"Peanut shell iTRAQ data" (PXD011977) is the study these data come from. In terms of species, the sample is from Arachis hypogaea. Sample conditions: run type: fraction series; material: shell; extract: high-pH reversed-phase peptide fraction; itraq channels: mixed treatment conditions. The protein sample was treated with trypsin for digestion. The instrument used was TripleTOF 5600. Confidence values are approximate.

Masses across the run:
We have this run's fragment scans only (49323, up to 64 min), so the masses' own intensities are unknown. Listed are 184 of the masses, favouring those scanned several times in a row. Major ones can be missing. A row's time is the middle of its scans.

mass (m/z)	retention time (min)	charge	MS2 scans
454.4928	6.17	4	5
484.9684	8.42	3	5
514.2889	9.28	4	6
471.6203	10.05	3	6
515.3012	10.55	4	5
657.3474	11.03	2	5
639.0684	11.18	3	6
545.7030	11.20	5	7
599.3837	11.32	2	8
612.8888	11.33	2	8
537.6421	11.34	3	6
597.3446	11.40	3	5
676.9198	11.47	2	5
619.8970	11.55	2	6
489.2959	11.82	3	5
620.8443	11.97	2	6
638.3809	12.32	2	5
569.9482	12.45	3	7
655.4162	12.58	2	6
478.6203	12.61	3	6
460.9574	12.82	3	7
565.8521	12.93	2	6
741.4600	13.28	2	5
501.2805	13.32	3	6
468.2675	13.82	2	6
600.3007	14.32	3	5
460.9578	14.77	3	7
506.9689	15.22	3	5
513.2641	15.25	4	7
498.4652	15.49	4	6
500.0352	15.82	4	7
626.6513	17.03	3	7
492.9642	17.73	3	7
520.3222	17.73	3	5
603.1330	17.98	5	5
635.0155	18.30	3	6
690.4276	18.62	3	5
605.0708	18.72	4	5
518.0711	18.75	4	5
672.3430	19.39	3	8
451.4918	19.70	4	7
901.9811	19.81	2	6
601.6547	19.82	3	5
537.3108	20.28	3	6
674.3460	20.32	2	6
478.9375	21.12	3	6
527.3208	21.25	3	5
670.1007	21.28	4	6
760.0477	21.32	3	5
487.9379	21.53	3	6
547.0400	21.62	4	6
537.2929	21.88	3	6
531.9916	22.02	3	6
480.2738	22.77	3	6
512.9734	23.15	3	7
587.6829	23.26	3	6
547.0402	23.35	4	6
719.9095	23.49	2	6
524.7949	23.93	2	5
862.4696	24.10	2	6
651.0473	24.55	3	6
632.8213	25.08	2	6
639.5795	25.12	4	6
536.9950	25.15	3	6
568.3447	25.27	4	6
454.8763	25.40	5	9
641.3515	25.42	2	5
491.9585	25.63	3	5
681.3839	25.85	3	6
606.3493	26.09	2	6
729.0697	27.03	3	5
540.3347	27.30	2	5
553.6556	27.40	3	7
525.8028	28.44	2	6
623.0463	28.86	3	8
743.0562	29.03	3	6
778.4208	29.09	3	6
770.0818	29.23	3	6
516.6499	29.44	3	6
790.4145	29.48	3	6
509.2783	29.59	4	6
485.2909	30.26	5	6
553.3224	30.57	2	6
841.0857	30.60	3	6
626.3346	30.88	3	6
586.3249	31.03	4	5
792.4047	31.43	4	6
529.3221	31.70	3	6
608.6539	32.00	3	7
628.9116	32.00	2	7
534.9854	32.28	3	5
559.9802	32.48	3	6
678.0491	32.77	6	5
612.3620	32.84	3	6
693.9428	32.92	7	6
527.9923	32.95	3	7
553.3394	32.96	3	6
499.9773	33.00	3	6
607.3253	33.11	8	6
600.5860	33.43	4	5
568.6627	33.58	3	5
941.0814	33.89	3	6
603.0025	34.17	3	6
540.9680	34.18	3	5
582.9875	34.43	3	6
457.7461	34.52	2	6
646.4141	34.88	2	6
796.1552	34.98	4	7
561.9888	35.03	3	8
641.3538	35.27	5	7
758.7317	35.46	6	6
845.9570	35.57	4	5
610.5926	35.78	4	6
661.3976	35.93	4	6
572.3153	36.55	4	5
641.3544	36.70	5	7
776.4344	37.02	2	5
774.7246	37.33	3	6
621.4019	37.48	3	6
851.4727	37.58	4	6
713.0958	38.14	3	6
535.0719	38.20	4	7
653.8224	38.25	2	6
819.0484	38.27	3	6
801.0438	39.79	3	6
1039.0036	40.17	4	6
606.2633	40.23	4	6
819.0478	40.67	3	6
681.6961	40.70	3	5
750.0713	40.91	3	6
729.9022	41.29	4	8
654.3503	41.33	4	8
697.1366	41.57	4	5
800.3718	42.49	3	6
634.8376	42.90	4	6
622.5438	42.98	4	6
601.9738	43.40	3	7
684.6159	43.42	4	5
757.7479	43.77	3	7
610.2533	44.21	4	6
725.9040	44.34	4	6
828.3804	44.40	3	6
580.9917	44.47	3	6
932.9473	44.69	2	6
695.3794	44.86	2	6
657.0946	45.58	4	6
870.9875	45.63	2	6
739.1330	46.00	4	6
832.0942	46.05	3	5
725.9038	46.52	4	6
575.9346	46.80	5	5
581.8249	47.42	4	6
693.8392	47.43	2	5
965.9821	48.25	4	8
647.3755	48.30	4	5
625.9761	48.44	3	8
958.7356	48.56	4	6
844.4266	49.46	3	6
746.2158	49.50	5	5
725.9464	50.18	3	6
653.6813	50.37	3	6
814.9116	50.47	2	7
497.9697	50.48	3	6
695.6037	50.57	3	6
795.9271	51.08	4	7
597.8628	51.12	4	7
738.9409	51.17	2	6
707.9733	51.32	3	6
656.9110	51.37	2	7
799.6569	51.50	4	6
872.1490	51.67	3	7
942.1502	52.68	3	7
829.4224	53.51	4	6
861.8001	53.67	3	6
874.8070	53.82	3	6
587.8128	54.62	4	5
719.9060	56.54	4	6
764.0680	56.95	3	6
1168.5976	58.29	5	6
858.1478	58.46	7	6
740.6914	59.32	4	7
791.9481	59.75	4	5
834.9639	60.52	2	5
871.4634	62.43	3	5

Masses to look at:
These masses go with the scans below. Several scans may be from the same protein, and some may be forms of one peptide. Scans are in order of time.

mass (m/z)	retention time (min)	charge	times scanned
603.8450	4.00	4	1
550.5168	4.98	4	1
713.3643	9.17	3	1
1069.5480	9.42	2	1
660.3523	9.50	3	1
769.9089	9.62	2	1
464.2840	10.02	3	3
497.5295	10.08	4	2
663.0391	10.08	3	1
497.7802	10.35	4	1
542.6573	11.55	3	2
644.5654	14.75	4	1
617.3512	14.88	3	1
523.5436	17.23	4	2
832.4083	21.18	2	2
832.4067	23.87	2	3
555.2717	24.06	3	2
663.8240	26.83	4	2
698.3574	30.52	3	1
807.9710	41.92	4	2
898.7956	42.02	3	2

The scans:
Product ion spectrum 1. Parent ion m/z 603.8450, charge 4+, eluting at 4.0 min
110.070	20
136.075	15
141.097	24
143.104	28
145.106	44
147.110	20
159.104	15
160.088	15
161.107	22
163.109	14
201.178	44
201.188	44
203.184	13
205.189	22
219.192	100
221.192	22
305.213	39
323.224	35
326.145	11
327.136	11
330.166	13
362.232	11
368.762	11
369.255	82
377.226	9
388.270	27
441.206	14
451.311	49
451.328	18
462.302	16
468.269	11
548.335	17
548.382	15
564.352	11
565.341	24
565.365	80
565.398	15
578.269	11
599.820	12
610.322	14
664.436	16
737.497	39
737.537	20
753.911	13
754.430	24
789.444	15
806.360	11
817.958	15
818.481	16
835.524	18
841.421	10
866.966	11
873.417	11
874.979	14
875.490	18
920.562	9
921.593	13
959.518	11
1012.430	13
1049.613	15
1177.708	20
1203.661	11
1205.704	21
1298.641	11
Peak labels: {"451.311": "y(1)", "565.365": "y(2)", "664.436": "y(3)", "369.255": "b(1)++", "921.593": "b(3)", "1177.708": "b(5)", "789.444": "b(9)++", "817.958": "b(10)++", "874.979": "b(11)++", "548.335": "y(2)-NH3", "818.481": "y(5)-NH3", "441.206": "internal-PSQQ", "305.213": "whole tag"}
Proposed peptide: (+304.21)-K(+304.21)PSQQQSNAGNVNK(+304.21)
P(correct): 0.99

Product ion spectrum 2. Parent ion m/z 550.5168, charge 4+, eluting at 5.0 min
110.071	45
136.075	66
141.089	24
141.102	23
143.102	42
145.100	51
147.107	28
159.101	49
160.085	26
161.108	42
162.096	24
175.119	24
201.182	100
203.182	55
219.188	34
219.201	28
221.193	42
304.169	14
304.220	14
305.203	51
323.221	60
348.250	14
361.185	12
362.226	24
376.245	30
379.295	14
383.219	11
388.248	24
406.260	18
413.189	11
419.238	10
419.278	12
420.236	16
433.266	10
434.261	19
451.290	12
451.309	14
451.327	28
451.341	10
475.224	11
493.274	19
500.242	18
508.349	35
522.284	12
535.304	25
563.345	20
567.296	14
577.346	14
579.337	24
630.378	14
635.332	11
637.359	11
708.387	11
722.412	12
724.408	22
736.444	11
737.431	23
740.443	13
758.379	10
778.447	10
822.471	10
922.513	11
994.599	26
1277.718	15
Peak labels: none
Proposed peptide: none found

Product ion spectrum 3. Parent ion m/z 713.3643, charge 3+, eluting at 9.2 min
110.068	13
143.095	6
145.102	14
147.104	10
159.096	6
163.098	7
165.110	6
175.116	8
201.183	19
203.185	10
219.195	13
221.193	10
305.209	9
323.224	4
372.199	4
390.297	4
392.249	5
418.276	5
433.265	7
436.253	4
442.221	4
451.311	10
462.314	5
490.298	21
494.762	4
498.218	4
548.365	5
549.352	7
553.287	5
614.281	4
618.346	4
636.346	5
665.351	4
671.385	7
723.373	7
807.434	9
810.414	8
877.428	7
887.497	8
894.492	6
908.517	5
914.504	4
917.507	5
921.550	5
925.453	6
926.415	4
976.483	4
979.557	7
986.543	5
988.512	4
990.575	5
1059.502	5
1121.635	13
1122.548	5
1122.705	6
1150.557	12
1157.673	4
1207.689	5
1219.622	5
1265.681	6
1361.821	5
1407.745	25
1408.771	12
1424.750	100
Peak labels: {"175.116": "y(1)", "636.346": "y(6)", "723.373": "y(7)", "810.414": "y(8)", "925.453": "y(9)", "1150.557": "y(11)", "490.298": "b(2)", "887.497": "b(6)", "618.346": "y(6)-H2O"}
Proposed peptide: (+304.21)-GQPVSNTPQDSSSGVAFR
P(correct): 0.90

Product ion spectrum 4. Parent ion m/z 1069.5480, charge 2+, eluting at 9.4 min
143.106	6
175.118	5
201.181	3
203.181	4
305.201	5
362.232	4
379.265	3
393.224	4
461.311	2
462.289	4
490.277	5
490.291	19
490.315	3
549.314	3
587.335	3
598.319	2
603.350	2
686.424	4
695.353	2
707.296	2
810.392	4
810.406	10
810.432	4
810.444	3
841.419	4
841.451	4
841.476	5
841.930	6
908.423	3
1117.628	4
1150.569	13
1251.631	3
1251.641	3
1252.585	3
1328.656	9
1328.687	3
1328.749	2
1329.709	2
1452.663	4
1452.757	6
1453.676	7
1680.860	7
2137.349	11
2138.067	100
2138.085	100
The same neutral mass as scan 3, at another charge and at about the same time. The peaks in common include that scan's b(2), y(1) and y(8).
Peak labels: {"175.118": "y(1)", "393.224": "y(3)", "549.314": "y(5)", "810.406": "y(8)", "1452.663": "y(14)", "362.232": "b(1)", "490.291": "b(2)", "587.335": "b(3)", "686.424": "b(4)", "1328.687": "b(10)", "908.423": "y(9)-NH3", "462.289": "a(2)", "2138.067": "precursor"}
Proposed peptide: (+304.21)-GQPVSNTPQDSSSGVAFR
P(correct): 0.99

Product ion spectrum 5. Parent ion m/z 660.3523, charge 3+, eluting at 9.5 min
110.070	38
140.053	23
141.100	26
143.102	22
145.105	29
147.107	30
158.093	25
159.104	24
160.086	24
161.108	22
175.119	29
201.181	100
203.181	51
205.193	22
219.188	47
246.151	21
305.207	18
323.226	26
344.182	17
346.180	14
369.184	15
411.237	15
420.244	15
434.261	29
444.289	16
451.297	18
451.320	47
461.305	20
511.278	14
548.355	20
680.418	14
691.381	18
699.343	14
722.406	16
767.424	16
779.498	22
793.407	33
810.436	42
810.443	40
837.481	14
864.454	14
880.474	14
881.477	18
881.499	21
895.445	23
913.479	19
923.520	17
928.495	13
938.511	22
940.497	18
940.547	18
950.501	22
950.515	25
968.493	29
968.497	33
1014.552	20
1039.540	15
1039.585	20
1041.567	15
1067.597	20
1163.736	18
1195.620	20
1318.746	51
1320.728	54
Peak labels: {"451.320": "y(1)", "461.305": "b(1)", "810.443": "b(4)", "881.477": "b(5)", "968.497": "b(6)", "1067.597": "b(7)", "1195.620": "b(8)", "699.343": "b(10)++", "895.445": "y(5)-NH3", "793.407": "b(4)-NH3", "864.454": "b(5)-NH3", "950.501": "b(6)-H2O"}
Proposed peptide: (+304.21)-RFSDASVQSDMK(+304.21)
P(correct): 0.99

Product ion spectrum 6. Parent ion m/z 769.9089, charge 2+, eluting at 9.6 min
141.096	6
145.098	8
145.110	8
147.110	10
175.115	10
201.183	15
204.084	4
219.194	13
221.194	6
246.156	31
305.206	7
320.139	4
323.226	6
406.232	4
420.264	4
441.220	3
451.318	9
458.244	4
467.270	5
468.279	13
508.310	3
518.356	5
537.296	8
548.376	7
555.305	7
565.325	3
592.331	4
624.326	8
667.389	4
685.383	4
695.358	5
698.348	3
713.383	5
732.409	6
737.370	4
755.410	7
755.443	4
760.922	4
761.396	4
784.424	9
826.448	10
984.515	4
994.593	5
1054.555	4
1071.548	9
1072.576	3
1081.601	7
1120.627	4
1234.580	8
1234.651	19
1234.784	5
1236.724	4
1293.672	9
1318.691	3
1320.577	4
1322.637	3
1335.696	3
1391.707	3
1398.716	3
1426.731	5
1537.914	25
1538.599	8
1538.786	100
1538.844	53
Peak labels: {"246.156": "y(2)", "458.244": "y(4)", "755.410": "y(7)", "826.448": "y(8)", "984.515": "y(10)", "1071.548": "y(11)", "468.279": "b(1)", "555.305": "b(2)", "713.383": "b(4)", "784.424": "b(5)", "1081.601": "b(8)", "1293.672": "b(10)", "537.296": "b(2)-H2O", "624.326": "b(3)-H2O", "685.383": "a(4)", "761.396": "precursor-NH3++"}
Proposed peptide: (+304.21)-YSSAAPLSPDAR
P(correct): 0.99

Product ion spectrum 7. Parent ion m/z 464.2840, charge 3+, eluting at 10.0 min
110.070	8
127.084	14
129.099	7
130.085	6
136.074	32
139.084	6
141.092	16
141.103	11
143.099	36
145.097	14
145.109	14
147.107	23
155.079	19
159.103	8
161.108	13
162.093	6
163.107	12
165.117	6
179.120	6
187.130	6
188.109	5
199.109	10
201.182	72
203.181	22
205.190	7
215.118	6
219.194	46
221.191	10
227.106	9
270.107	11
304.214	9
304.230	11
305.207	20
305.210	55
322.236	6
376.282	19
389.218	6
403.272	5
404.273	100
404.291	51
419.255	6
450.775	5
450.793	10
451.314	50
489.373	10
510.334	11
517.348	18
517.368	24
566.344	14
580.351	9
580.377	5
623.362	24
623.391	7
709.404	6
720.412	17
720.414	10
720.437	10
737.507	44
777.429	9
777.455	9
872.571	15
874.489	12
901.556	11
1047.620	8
Peak labels: {"451.314": "y(1)", "566.344": "y(2)", "623.362": "y(3)", "720.414": "y(4)", "777.429": "y(5)", "389.218": "y(5)++", "874.489": "y(6)", "404.273": "b(1)", "517.368": "b(2)", "376.282": "a(1)", "489.373": "a(2)", "270.107": "internal-PGD", "305.210": "whole tag"}
Proposed peptide: (+304.21)-VIPGPGDK(+304.21)
P(correct): 0.99

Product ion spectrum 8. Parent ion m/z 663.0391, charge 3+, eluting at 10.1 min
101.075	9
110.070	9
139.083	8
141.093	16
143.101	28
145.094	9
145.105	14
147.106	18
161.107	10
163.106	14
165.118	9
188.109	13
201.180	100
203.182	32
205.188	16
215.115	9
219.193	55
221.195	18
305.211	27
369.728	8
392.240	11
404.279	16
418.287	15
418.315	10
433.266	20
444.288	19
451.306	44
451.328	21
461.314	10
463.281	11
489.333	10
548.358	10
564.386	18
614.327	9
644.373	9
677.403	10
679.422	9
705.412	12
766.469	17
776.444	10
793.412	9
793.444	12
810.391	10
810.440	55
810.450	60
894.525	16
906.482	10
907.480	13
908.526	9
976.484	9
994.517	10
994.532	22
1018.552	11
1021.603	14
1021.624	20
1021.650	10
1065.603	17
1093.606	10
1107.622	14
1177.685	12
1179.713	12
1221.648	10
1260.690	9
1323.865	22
Peak labels: {"679.422": "y(3)", "766.469": "y(4)", "894.525": "y(5)", "1177.685": "y(8)", "461.314": "b(1)", "810.440": "b(4)", "907.480": "b(5)", "994.532": "b(6)", "1093.606": "b(7)", "1221.648": "b(8)", "677.403": "b(3)-H2O", "793.412": "b(4)-NH3", "1065.603": "a(7)"}
Proposed peptide: (+304.21)-RFSDPSVQSDIK(+304.21)
P(correct): 0.99

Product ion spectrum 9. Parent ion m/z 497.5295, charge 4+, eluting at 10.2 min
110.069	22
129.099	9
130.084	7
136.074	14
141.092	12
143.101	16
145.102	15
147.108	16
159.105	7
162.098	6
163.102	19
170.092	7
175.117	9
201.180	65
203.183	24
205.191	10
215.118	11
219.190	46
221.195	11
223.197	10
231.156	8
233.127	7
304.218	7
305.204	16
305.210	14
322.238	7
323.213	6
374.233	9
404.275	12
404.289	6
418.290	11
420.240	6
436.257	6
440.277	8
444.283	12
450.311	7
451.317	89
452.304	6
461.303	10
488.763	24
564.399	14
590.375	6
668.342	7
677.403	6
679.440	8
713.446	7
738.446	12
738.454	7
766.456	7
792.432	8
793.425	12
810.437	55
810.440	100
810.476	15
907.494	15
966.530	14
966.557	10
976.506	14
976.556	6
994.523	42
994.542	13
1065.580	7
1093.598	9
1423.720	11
The same neutral mass as scan 8, in a different charge state and at about the same time. Recurring here: scan 8's b(4), b(5), b(6), b(7) and y(4).
Peak labels: {"451.317": "y(1)", "564.399": "y(2)", "679.440": "y(3)", "766.456": "y(4)", "810.440": "b(4)", "907.494": "b(5)", "994.523": "b(6)", "1093.598": "b(7)", "1423.720": "b(10)", "976.556": "y(6)-NH3", "590.375": "b(2)-H2O", "677.403": "b(3)-H2O", "792.432": "b(4)-H2O", "793.425": "b(4)-NH3", "976.506": "b(6)-H2O", "488.763": "b(6)-H2O++", "966.530": "a(6)", "305.210": "whole tag"}
Proposed peptide: (+304.21)-RFSDPSVQSDIK(+304.21)
P(correct): 0.99

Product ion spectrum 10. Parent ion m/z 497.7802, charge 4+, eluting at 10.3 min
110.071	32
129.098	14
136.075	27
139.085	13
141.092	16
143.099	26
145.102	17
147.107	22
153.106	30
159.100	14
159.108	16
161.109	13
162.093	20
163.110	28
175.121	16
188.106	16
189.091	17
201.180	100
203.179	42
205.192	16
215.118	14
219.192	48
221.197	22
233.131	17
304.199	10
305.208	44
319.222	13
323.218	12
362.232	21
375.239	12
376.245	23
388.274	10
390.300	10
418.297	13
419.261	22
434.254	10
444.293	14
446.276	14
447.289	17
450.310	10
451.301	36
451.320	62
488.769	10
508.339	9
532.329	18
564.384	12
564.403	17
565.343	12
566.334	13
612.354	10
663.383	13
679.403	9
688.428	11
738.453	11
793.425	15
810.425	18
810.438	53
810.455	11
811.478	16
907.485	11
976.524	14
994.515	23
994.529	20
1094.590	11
Peak labels: {"451.320": "y(1)", "564.403": "y(2)", "810.438": "b(4)", "907.485": "b(5)", "994.529": "b(6)", "793.425": "b(4)-NH3", "976.524": "b(6)-H2O", "488.769": "b(6)-H2O++"}
Proposed peptide: (+304.21)-RFSDPSVQSDIK(+304.21) with an M+1 precursor
P(correct): 0.60
Alternatives: (+304.21)-RFSDPSVQ(+0.98)SDIK(+304.21) [0.10]
The extra dalton could be deamidation or an isotope peak.

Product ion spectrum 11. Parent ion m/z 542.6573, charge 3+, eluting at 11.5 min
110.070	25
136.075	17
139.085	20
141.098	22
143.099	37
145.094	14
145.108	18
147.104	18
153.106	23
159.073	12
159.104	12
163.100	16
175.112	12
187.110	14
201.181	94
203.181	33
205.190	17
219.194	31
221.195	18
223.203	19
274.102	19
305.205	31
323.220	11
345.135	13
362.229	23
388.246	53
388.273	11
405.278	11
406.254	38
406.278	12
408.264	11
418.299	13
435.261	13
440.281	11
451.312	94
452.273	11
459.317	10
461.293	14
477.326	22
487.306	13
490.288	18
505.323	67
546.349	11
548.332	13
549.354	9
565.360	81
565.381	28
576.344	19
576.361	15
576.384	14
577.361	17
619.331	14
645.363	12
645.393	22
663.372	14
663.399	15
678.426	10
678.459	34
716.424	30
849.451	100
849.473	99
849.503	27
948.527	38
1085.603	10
Peak labels: {"451.312": "y(1)", "565.360": "y(2)", "406.254": "b(1)", "505.323": "b(2)", "576.361": "b(3)", "663.399": "b(4)", "849.473": "b(6)", "948.527": "b(7)", "548.332": "y(2)-NH3", "487.306": "b(2)-H2O", "645.393": "b(4)-H2O", "716.424": "b(5)-H2O", "477.326": "a(2)", "274.102": "internal-SAD"}
Proposed peptide: (+304.21)-TVASADVINK(+304.21)
P(correct): 0.99

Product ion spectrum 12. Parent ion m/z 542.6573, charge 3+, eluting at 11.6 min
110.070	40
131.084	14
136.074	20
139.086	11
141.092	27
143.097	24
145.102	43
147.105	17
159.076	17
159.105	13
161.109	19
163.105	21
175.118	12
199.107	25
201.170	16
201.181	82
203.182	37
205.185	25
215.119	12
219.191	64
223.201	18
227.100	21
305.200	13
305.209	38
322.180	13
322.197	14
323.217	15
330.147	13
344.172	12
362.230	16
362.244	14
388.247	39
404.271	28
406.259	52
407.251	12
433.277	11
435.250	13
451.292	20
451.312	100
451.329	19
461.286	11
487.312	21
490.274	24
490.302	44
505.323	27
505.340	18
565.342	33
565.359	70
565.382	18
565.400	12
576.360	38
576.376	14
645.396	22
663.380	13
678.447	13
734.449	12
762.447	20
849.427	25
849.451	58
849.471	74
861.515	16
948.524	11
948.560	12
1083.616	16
Same precursor as scan 11 and at about the same time. Shared peaks include that scan's b(1), b(2), b(3), b(6), b(7), y(1) and y(2).
Peak labels: {"451.312": "y(1)", "565.359": "y(2)", "678.447": "y(3)", "406.259": "b(1)", "505.323": "b(2)", "576.360": "b(3)", "734.449": "b(5)", "849.471": "b(6)", "948.524": "b(7)", "487.312": "b(2)-H2O", "645.396": "b(4)-H2O", "305.209": "whole tag"}
Proposed peptide: (+304.21)-TVASADVINK(+304.21)
P(correct): 0.99

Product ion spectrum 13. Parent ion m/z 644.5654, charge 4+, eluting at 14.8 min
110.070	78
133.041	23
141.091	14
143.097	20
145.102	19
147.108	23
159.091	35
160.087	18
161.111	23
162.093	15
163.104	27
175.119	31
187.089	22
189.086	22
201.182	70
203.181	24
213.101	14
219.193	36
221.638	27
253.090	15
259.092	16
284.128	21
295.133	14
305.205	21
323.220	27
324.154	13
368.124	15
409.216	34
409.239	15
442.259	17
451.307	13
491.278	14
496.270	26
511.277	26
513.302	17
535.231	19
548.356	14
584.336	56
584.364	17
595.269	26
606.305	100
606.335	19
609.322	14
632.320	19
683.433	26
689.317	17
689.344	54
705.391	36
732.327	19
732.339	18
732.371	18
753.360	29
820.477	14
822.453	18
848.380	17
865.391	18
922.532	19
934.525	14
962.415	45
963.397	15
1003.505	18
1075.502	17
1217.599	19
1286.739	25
Peak labels: {"175.119": "y(1)", "409.216": "y(3)", "732.339": "y(6)", "221.638": "b(1)++", "513.302": "b(2)", "584.336": "b(3)", "820.477": "b(5)", "934.525": "b(7)", "496.270": "b(8)++", "609.322": "b(10)++", "324.154": "internal-PEP", "110.070": "imm H", "159.091": "imm W"}
Proposed peptide: (+304.21)-HAAVHGGGPEPWLNDHADFSR with an M+1 precursor
P(correct): 0.45
Alternatives: (+304.21)-HAAVHGGGPEPWLN(+0.98)DHADFSR [0.40]
The extra dalton could be deamidation or an isotope peak.

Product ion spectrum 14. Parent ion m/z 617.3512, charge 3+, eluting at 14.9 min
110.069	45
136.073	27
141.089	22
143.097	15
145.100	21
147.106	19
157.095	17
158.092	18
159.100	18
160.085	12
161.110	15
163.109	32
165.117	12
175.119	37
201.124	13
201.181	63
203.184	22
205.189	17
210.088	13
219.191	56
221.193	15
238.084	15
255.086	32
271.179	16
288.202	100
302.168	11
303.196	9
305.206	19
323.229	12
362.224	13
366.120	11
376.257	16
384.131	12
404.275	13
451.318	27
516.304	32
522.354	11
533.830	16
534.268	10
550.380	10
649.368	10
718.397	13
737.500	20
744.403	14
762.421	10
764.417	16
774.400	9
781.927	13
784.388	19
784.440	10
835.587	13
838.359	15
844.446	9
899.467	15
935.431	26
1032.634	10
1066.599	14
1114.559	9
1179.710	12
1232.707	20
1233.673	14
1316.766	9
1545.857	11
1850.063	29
Peak labels: {"175.119": "y(1)", "288.202": "y(2)", "534.268": "y(4)", "737.500": "b(1)", "533.830": "b(4)++", "1179.710": "b(5)", "1316.766": "b(6)", "781.927": "b(8)++", "158.092": "y(1)-NH3", "271.179": "y(2)-NH3", "384.131": "internal-HMD", "110.069": "imm H"}
Proposed peptide: (+304.21)-K(+304.21)VDDLHMDLR
P(correct): 0.99

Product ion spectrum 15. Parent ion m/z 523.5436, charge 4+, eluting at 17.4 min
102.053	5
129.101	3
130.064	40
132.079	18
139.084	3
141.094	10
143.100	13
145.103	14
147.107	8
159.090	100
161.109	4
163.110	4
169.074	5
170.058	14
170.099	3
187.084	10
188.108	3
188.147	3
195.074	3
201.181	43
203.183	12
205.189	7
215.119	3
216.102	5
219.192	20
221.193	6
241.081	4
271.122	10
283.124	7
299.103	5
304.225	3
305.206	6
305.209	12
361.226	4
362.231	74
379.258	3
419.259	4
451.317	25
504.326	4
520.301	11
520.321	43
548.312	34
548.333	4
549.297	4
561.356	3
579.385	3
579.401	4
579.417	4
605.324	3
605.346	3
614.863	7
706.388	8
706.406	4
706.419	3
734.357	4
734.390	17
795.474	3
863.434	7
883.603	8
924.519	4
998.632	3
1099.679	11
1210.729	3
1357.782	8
Peak labels: {"451.317": "y(1)", "883.603": "y(2)", "998.632": "y(3)", "1099.679": "y(4)", "614.863": "y(5)++", "1357.782": "y(6)", "362.231": "b(1)", "548.312": "b(2)", "734.390": "b(3)", "863.434": "b(4)", "1210.729": "y(5)-H2O", "520.321": "a(2)", "706.406": "a(3)", "548.333": "internal-DK(+304.21)", "102.053": "imm E", "159.090": "imm W", "305.209": "whole tag"}
Proposed peptide: (+304.21)-GWWEETDK(+304.21)K(+304.21)
P(correct): 0.99

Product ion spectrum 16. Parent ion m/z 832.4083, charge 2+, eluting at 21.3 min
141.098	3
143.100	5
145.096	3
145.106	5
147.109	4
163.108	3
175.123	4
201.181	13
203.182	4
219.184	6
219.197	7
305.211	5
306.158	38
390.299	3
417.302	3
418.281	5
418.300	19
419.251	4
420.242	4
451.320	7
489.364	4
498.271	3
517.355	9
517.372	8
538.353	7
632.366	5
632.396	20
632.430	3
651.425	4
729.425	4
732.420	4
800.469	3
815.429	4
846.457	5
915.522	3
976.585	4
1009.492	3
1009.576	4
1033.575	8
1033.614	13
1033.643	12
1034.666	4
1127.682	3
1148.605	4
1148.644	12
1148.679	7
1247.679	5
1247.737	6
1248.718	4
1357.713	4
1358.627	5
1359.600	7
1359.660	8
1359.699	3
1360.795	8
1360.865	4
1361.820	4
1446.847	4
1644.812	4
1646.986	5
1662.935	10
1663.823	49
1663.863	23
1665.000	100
Peak labels: none
Proposed peptide: no peptide assigned

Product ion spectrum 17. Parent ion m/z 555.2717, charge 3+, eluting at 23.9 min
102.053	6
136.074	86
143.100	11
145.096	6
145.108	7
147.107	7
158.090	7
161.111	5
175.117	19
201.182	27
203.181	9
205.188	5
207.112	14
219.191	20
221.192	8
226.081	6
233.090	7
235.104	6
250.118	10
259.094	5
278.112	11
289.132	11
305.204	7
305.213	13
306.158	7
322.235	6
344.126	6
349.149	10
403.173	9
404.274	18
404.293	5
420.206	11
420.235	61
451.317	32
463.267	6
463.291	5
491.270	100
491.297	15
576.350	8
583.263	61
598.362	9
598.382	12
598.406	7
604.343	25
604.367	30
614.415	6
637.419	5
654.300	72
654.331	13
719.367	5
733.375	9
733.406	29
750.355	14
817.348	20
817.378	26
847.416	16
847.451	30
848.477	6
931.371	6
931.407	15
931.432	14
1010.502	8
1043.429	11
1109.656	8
Peak labels: {"175.117": "y(1)", "306.158": "y(2)", "420.206": "y(3)", "583.263": "y(4)", "654.300": "y(5)", "817.378": "y(6)", "931.407": "y(7)", "420.235": "b(1)", "491.270": "b(2)", "604.367": "b(3)", "733.406": "b(4)", "847.451": "b(5)", "1010.502": "b(6)", "158.090": "y(1)-NH3", "289.132": "y(2)-NH3", "403.173": "y(3)-NH3", "1043.429": "y(8)-NH3", "463.291": "a(2)", "250.118": "internal-NY-CO", "278.112": "internal-NY", "349.149": "internal-NYA", "102.053": "imm E", "136.074": "imm Y", "305.213": "whole tag"}
Proposed peptide: (+304.21)-N(+0.98)ALENYAYNMR
P(correct): 0.99

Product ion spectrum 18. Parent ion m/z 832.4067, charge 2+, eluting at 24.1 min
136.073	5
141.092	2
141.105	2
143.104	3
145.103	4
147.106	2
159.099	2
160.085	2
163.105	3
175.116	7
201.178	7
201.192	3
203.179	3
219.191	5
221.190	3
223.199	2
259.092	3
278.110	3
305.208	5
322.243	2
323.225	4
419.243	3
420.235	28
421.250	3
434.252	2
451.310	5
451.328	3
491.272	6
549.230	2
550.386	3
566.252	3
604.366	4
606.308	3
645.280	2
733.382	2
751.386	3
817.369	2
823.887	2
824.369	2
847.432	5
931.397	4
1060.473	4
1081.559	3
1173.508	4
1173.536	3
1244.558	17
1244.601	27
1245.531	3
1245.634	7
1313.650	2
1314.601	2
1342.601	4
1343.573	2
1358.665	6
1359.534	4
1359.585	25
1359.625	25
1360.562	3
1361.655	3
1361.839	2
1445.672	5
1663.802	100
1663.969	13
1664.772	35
The same neutral mass as scan 17, in a different charge state and at about the same time. Recurring here: that scan's b(1), b(2), b(3), b(5), y(1), y(6) and y(7).
Peak labels: {"175.116": "y(1)", "817.369": "y(6)", "931.397": "y(7)", "1173.536": "y(9)", "1244.558": "y(10)", "420.235": "b(1)", "491.272": "b(2)", "604.366": "b(3)", "847.432": "b(5)", "1081.559": "b(7)", "1244.601": "b(8)", "1358.665": "b(9)", "823.887": "precursor-NH3++", "136.073": "imm Y", "305.208": "whole tag"}
Proposed peptide: (+304.21)-N(+0.98)ALENYAYNMR
P(correct): 0.99

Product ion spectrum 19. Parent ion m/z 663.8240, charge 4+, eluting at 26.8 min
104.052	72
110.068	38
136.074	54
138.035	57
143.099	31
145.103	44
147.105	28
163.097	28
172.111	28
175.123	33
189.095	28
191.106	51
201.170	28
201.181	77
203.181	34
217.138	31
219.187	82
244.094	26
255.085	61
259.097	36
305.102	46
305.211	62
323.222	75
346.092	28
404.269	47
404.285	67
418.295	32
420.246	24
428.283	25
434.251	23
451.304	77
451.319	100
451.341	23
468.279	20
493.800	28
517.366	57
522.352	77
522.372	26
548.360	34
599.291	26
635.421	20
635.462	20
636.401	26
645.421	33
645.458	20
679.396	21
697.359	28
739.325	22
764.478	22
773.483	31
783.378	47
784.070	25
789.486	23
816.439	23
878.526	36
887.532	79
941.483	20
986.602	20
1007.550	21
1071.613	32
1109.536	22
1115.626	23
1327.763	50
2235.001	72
Peak labels: none
Proposed peptide: none found

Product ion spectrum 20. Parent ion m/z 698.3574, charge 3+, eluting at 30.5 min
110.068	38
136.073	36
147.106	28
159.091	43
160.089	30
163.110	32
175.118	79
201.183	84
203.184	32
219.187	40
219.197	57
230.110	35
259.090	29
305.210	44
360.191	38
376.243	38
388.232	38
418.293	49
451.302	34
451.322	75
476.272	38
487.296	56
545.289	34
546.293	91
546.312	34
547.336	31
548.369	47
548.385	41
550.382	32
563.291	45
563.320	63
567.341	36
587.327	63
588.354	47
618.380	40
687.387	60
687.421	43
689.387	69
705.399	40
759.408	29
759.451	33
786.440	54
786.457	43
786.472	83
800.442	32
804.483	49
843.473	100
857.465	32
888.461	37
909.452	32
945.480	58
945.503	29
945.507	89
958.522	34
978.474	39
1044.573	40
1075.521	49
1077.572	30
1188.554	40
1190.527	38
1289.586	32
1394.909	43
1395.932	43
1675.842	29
Peak labels: {"175.118": "y(1)", "360.191": "y(3)", "546.293": "y(5)", "1190.527": "y(11)", "1289.586": "y(12)", "418.293": "b(1)", "547.336": "b(2)", "618.380": "b(3)", "705.399": "b(4)", "804.483": "b(5)", "687.387": "b(4)-H2O", "786.472": "b(5)-H2O", "159.091": "imm W", "305.210": "whole tag"}
Proposed peptide: (+304.21)-LEASVVDGGDNWSVGQR
P(correct): 0.99

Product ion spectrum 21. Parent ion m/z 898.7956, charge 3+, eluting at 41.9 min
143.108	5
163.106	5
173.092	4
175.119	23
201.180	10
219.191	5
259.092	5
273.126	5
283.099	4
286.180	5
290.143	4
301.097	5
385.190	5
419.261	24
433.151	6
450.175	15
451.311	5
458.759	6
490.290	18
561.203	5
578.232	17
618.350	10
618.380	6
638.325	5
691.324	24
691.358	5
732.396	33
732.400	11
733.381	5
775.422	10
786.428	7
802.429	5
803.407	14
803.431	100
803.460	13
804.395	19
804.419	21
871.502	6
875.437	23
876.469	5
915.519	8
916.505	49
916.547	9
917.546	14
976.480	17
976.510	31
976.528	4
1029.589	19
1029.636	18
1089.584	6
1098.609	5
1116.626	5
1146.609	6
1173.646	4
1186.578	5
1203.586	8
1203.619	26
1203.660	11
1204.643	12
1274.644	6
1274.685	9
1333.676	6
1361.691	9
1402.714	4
Peak labels: {"175.119": "y(1)", "290.143": "y(2)", "450.175": "y(3)", "578.232": "y(4)", "691.324": "y(5)", "804.395": "y(6)", "875.437": "y(7)", "976.480": "y(8)", "1089.584": "y(9)", "1146.609": "y(10)", "1203.619": "y(11)", "1274.644": "y(12)", "1361.691": "y(13)", "419.261": "b(1)", "490.290": "b(2)", "618.350": "b(3)", "732.396": "b(4)", "803.431": "b(5)", "916.505": "b(6)", "1029.589": "b(7)", "1116.626": "b(8)", "1173.646": "b(9)", "1333.676": "b(10)", "433.151": "y(3)-NH3", "561.203": "y(4)-NH3", "1186.578": "y(11)-NH3", "1098.609": "b(8)-H2O", "1402.714": "b(11)-H2O", "173.092": "internal-TA"}
Proposed peptide: (+304.21)-NAQNAILSGC(+57.02)SAGGLTAILQC(+57.02)DR
P(correct): 0.99

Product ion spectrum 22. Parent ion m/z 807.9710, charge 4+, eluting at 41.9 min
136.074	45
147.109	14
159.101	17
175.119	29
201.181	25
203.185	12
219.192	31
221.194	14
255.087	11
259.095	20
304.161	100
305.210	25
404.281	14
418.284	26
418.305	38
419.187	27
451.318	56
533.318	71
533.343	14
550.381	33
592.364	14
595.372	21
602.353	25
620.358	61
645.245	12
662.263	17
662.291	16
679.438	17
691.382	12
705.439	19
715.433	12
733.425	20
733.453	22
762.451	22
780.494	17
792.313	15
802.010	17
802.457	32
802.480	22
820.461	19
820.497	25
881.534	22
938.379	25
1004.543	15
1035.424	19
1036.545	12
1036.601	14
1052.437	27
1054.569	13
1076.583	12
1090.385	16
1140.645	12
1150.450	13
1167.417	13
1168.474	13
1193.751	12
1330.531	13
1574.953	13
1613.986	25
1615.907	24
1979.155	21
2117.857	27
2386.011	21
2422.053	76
Peak labels: none
Proposed peptide: no confident match

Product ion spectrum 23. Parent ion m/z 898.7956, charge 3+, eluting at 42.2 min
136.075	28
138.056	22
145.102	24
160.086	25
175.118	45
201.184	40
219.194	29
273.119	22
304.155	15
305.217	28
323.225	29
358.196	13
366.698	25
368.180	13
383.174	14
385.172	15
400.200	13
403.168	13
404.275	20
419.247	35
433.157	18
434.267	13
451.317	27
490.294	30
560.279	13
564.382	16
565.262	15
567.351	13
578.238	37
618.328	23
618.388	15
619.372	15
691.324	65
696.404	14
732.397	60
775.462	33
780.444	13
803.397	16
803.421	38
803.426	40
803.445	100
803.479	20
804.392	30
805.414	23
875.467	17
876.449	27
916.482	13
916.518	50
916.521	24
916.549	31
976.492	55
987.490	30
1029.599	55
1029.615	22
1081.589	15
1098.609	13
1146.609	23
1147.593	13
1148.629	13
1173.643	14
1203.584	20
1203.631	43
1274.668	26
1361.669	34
Same precursor as scan 21 and at about the same time. The peaks in common include that scan's y(4), y(5), y(6), y(8), y(10), y(11), y(12) and y(13).
Peak labels: {"175.118": "y(1)", "578.238": "y(4)", "691.324": "y(5)", "804.392": "y(6)", "976.492": "y(8)", "1146.609": "y(10)", "1203.631": "y(11)", "1274.668": "y(12)", "1361.669": "y(13)", "419.247": "b(1)", "490.294": "b(2)", "732.397": "b(4)", "803.426": "b(5)", "916.518": "b(6)", "1029.599": "b(7)", "1173.643": "b(9)", "273.119": "y(2)-NH3", "433.157": "y(3)-NH3", "1098.609": "b(8)-H2O"}
Proposed peptide: (+304.21)-NAQNAILSGC(+57.02)SAGGLTAILQC(+57.02)DR
P(correct): 0.99

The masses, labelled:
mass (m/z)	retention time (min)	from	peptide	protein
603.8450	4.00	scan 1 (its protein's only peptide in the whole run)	(+304.21)-K(+304.21)PSQQQSNAGNVNK(+304.21)	S1 motif domain-containing protein (A0A444ZYJ0) (rests on one peptide)
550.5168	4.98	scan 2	unlabelled	-
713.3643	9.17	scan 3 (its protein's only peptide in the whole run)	(+304.21)-GQPVSNTPQDSSSGVAFR	Derlin (A0A445DXZ8) (rests on one peptide)
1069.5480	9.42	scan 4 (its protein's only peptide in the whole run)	(+304.21)-GQPVSNTPQDSSSGVAFR	Derlin (A0A445DXZ8) (rests on one peptide)
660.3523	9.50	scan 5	(+304.21)-RFSDASVQSDMK(+304.21)	Heat shock cognate 70 kDa protein (A0A445A9Y6)
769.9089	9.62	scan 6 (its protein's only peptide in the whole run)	(+304.21)-YSSAAPLSPDAR	PsbP C-terminal domain-containing protein (A0A445C0E1) (rests on one peptide)
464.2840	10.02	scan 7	(+304.21)-VIPGPGDK(+304.21)	Heat shock cognate 70 kDa protein (A0A445A9Y6)
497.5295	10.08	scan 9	(+304.21)-RFSDPSVQSDIK(+304.21)	a variant or close relative of Heat shock cognate 70 kDa protein (A0A445A9Y6)
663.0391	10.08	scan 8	(+304.21)-RFSDPSVQSDIK(+304.21)	a variant or close relative of Heat shock cognate 70 kDa protein (A0A445A9Y6)
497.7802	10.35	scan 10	(+304.21)-RFSDPSVQSDIK(+304.21) with an M+1 precursor (uncertain)	a variant or close relative of Heat shock cognate 70 kDa protein (A0A445A9Y6), if the peptide is right
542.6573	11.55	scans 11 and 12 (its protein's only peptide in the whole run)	(+304.21)-TVASADVINK(+304.21)	Beta-glucosidase (A0A445B1N9) (rests on one peptide)
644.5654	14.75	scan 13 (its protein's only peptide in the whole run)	(+304.21)-HAAVHGGGPEPWLNDHADFSR with an M+1 precursor (uncertain)	Alpha/beta hydrolase fold-3 domain-containing protein (A0A445B746) (rests on one peptide)
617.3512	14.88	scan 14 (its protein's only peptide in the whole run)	(+304.21)-K(+304.21)VDDLHMDLR	XS domain-containing protein (A0A445DQL1) (rests on one peptide)
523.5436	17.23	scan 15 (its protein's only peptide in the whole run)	(+304.21)-GWWEETDK(+304.21)K(+304.21)	Ozone-responsive stress-related protein (A0A445CLI3) (rests on one peptide)
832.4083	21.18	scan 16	unlabelled	-
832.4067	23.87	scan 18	(+304.21)-N(+0.98)ALENYAYNMR	Heat shock cognate 70 kDa protein (A0A445A9Y6)
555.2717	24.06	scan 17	(+304.21)-N(+0.98)ALENYAYNMR	Heat shock cognate 70 kDa protein (A0A445A9Y6)
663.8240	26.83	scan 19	unlabelled	-
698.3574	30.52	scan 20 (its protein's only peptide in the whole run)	(+304.21)-LEASVVDGGDNWSVGQR	ABC-type xenobiotic transporter (A0A445DIM0) (rests on one peptide)
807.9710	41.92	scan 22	unlabelled	-
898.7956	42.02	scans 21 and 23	(+304.21)-NAQNAILSGC(+57.02)SAGGLTAILQC(+57.02)DR	Pectin acetylesterase (A0A445ETU5)

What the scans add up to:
- Scans 5, 7, 8, 9, 17 and 18: 4 peptides of Heat shock cognate 70 kDa protein (Ahy_B03g068396, A0A445A9Y6) or of its close relatives. Scan 10 may belong here too.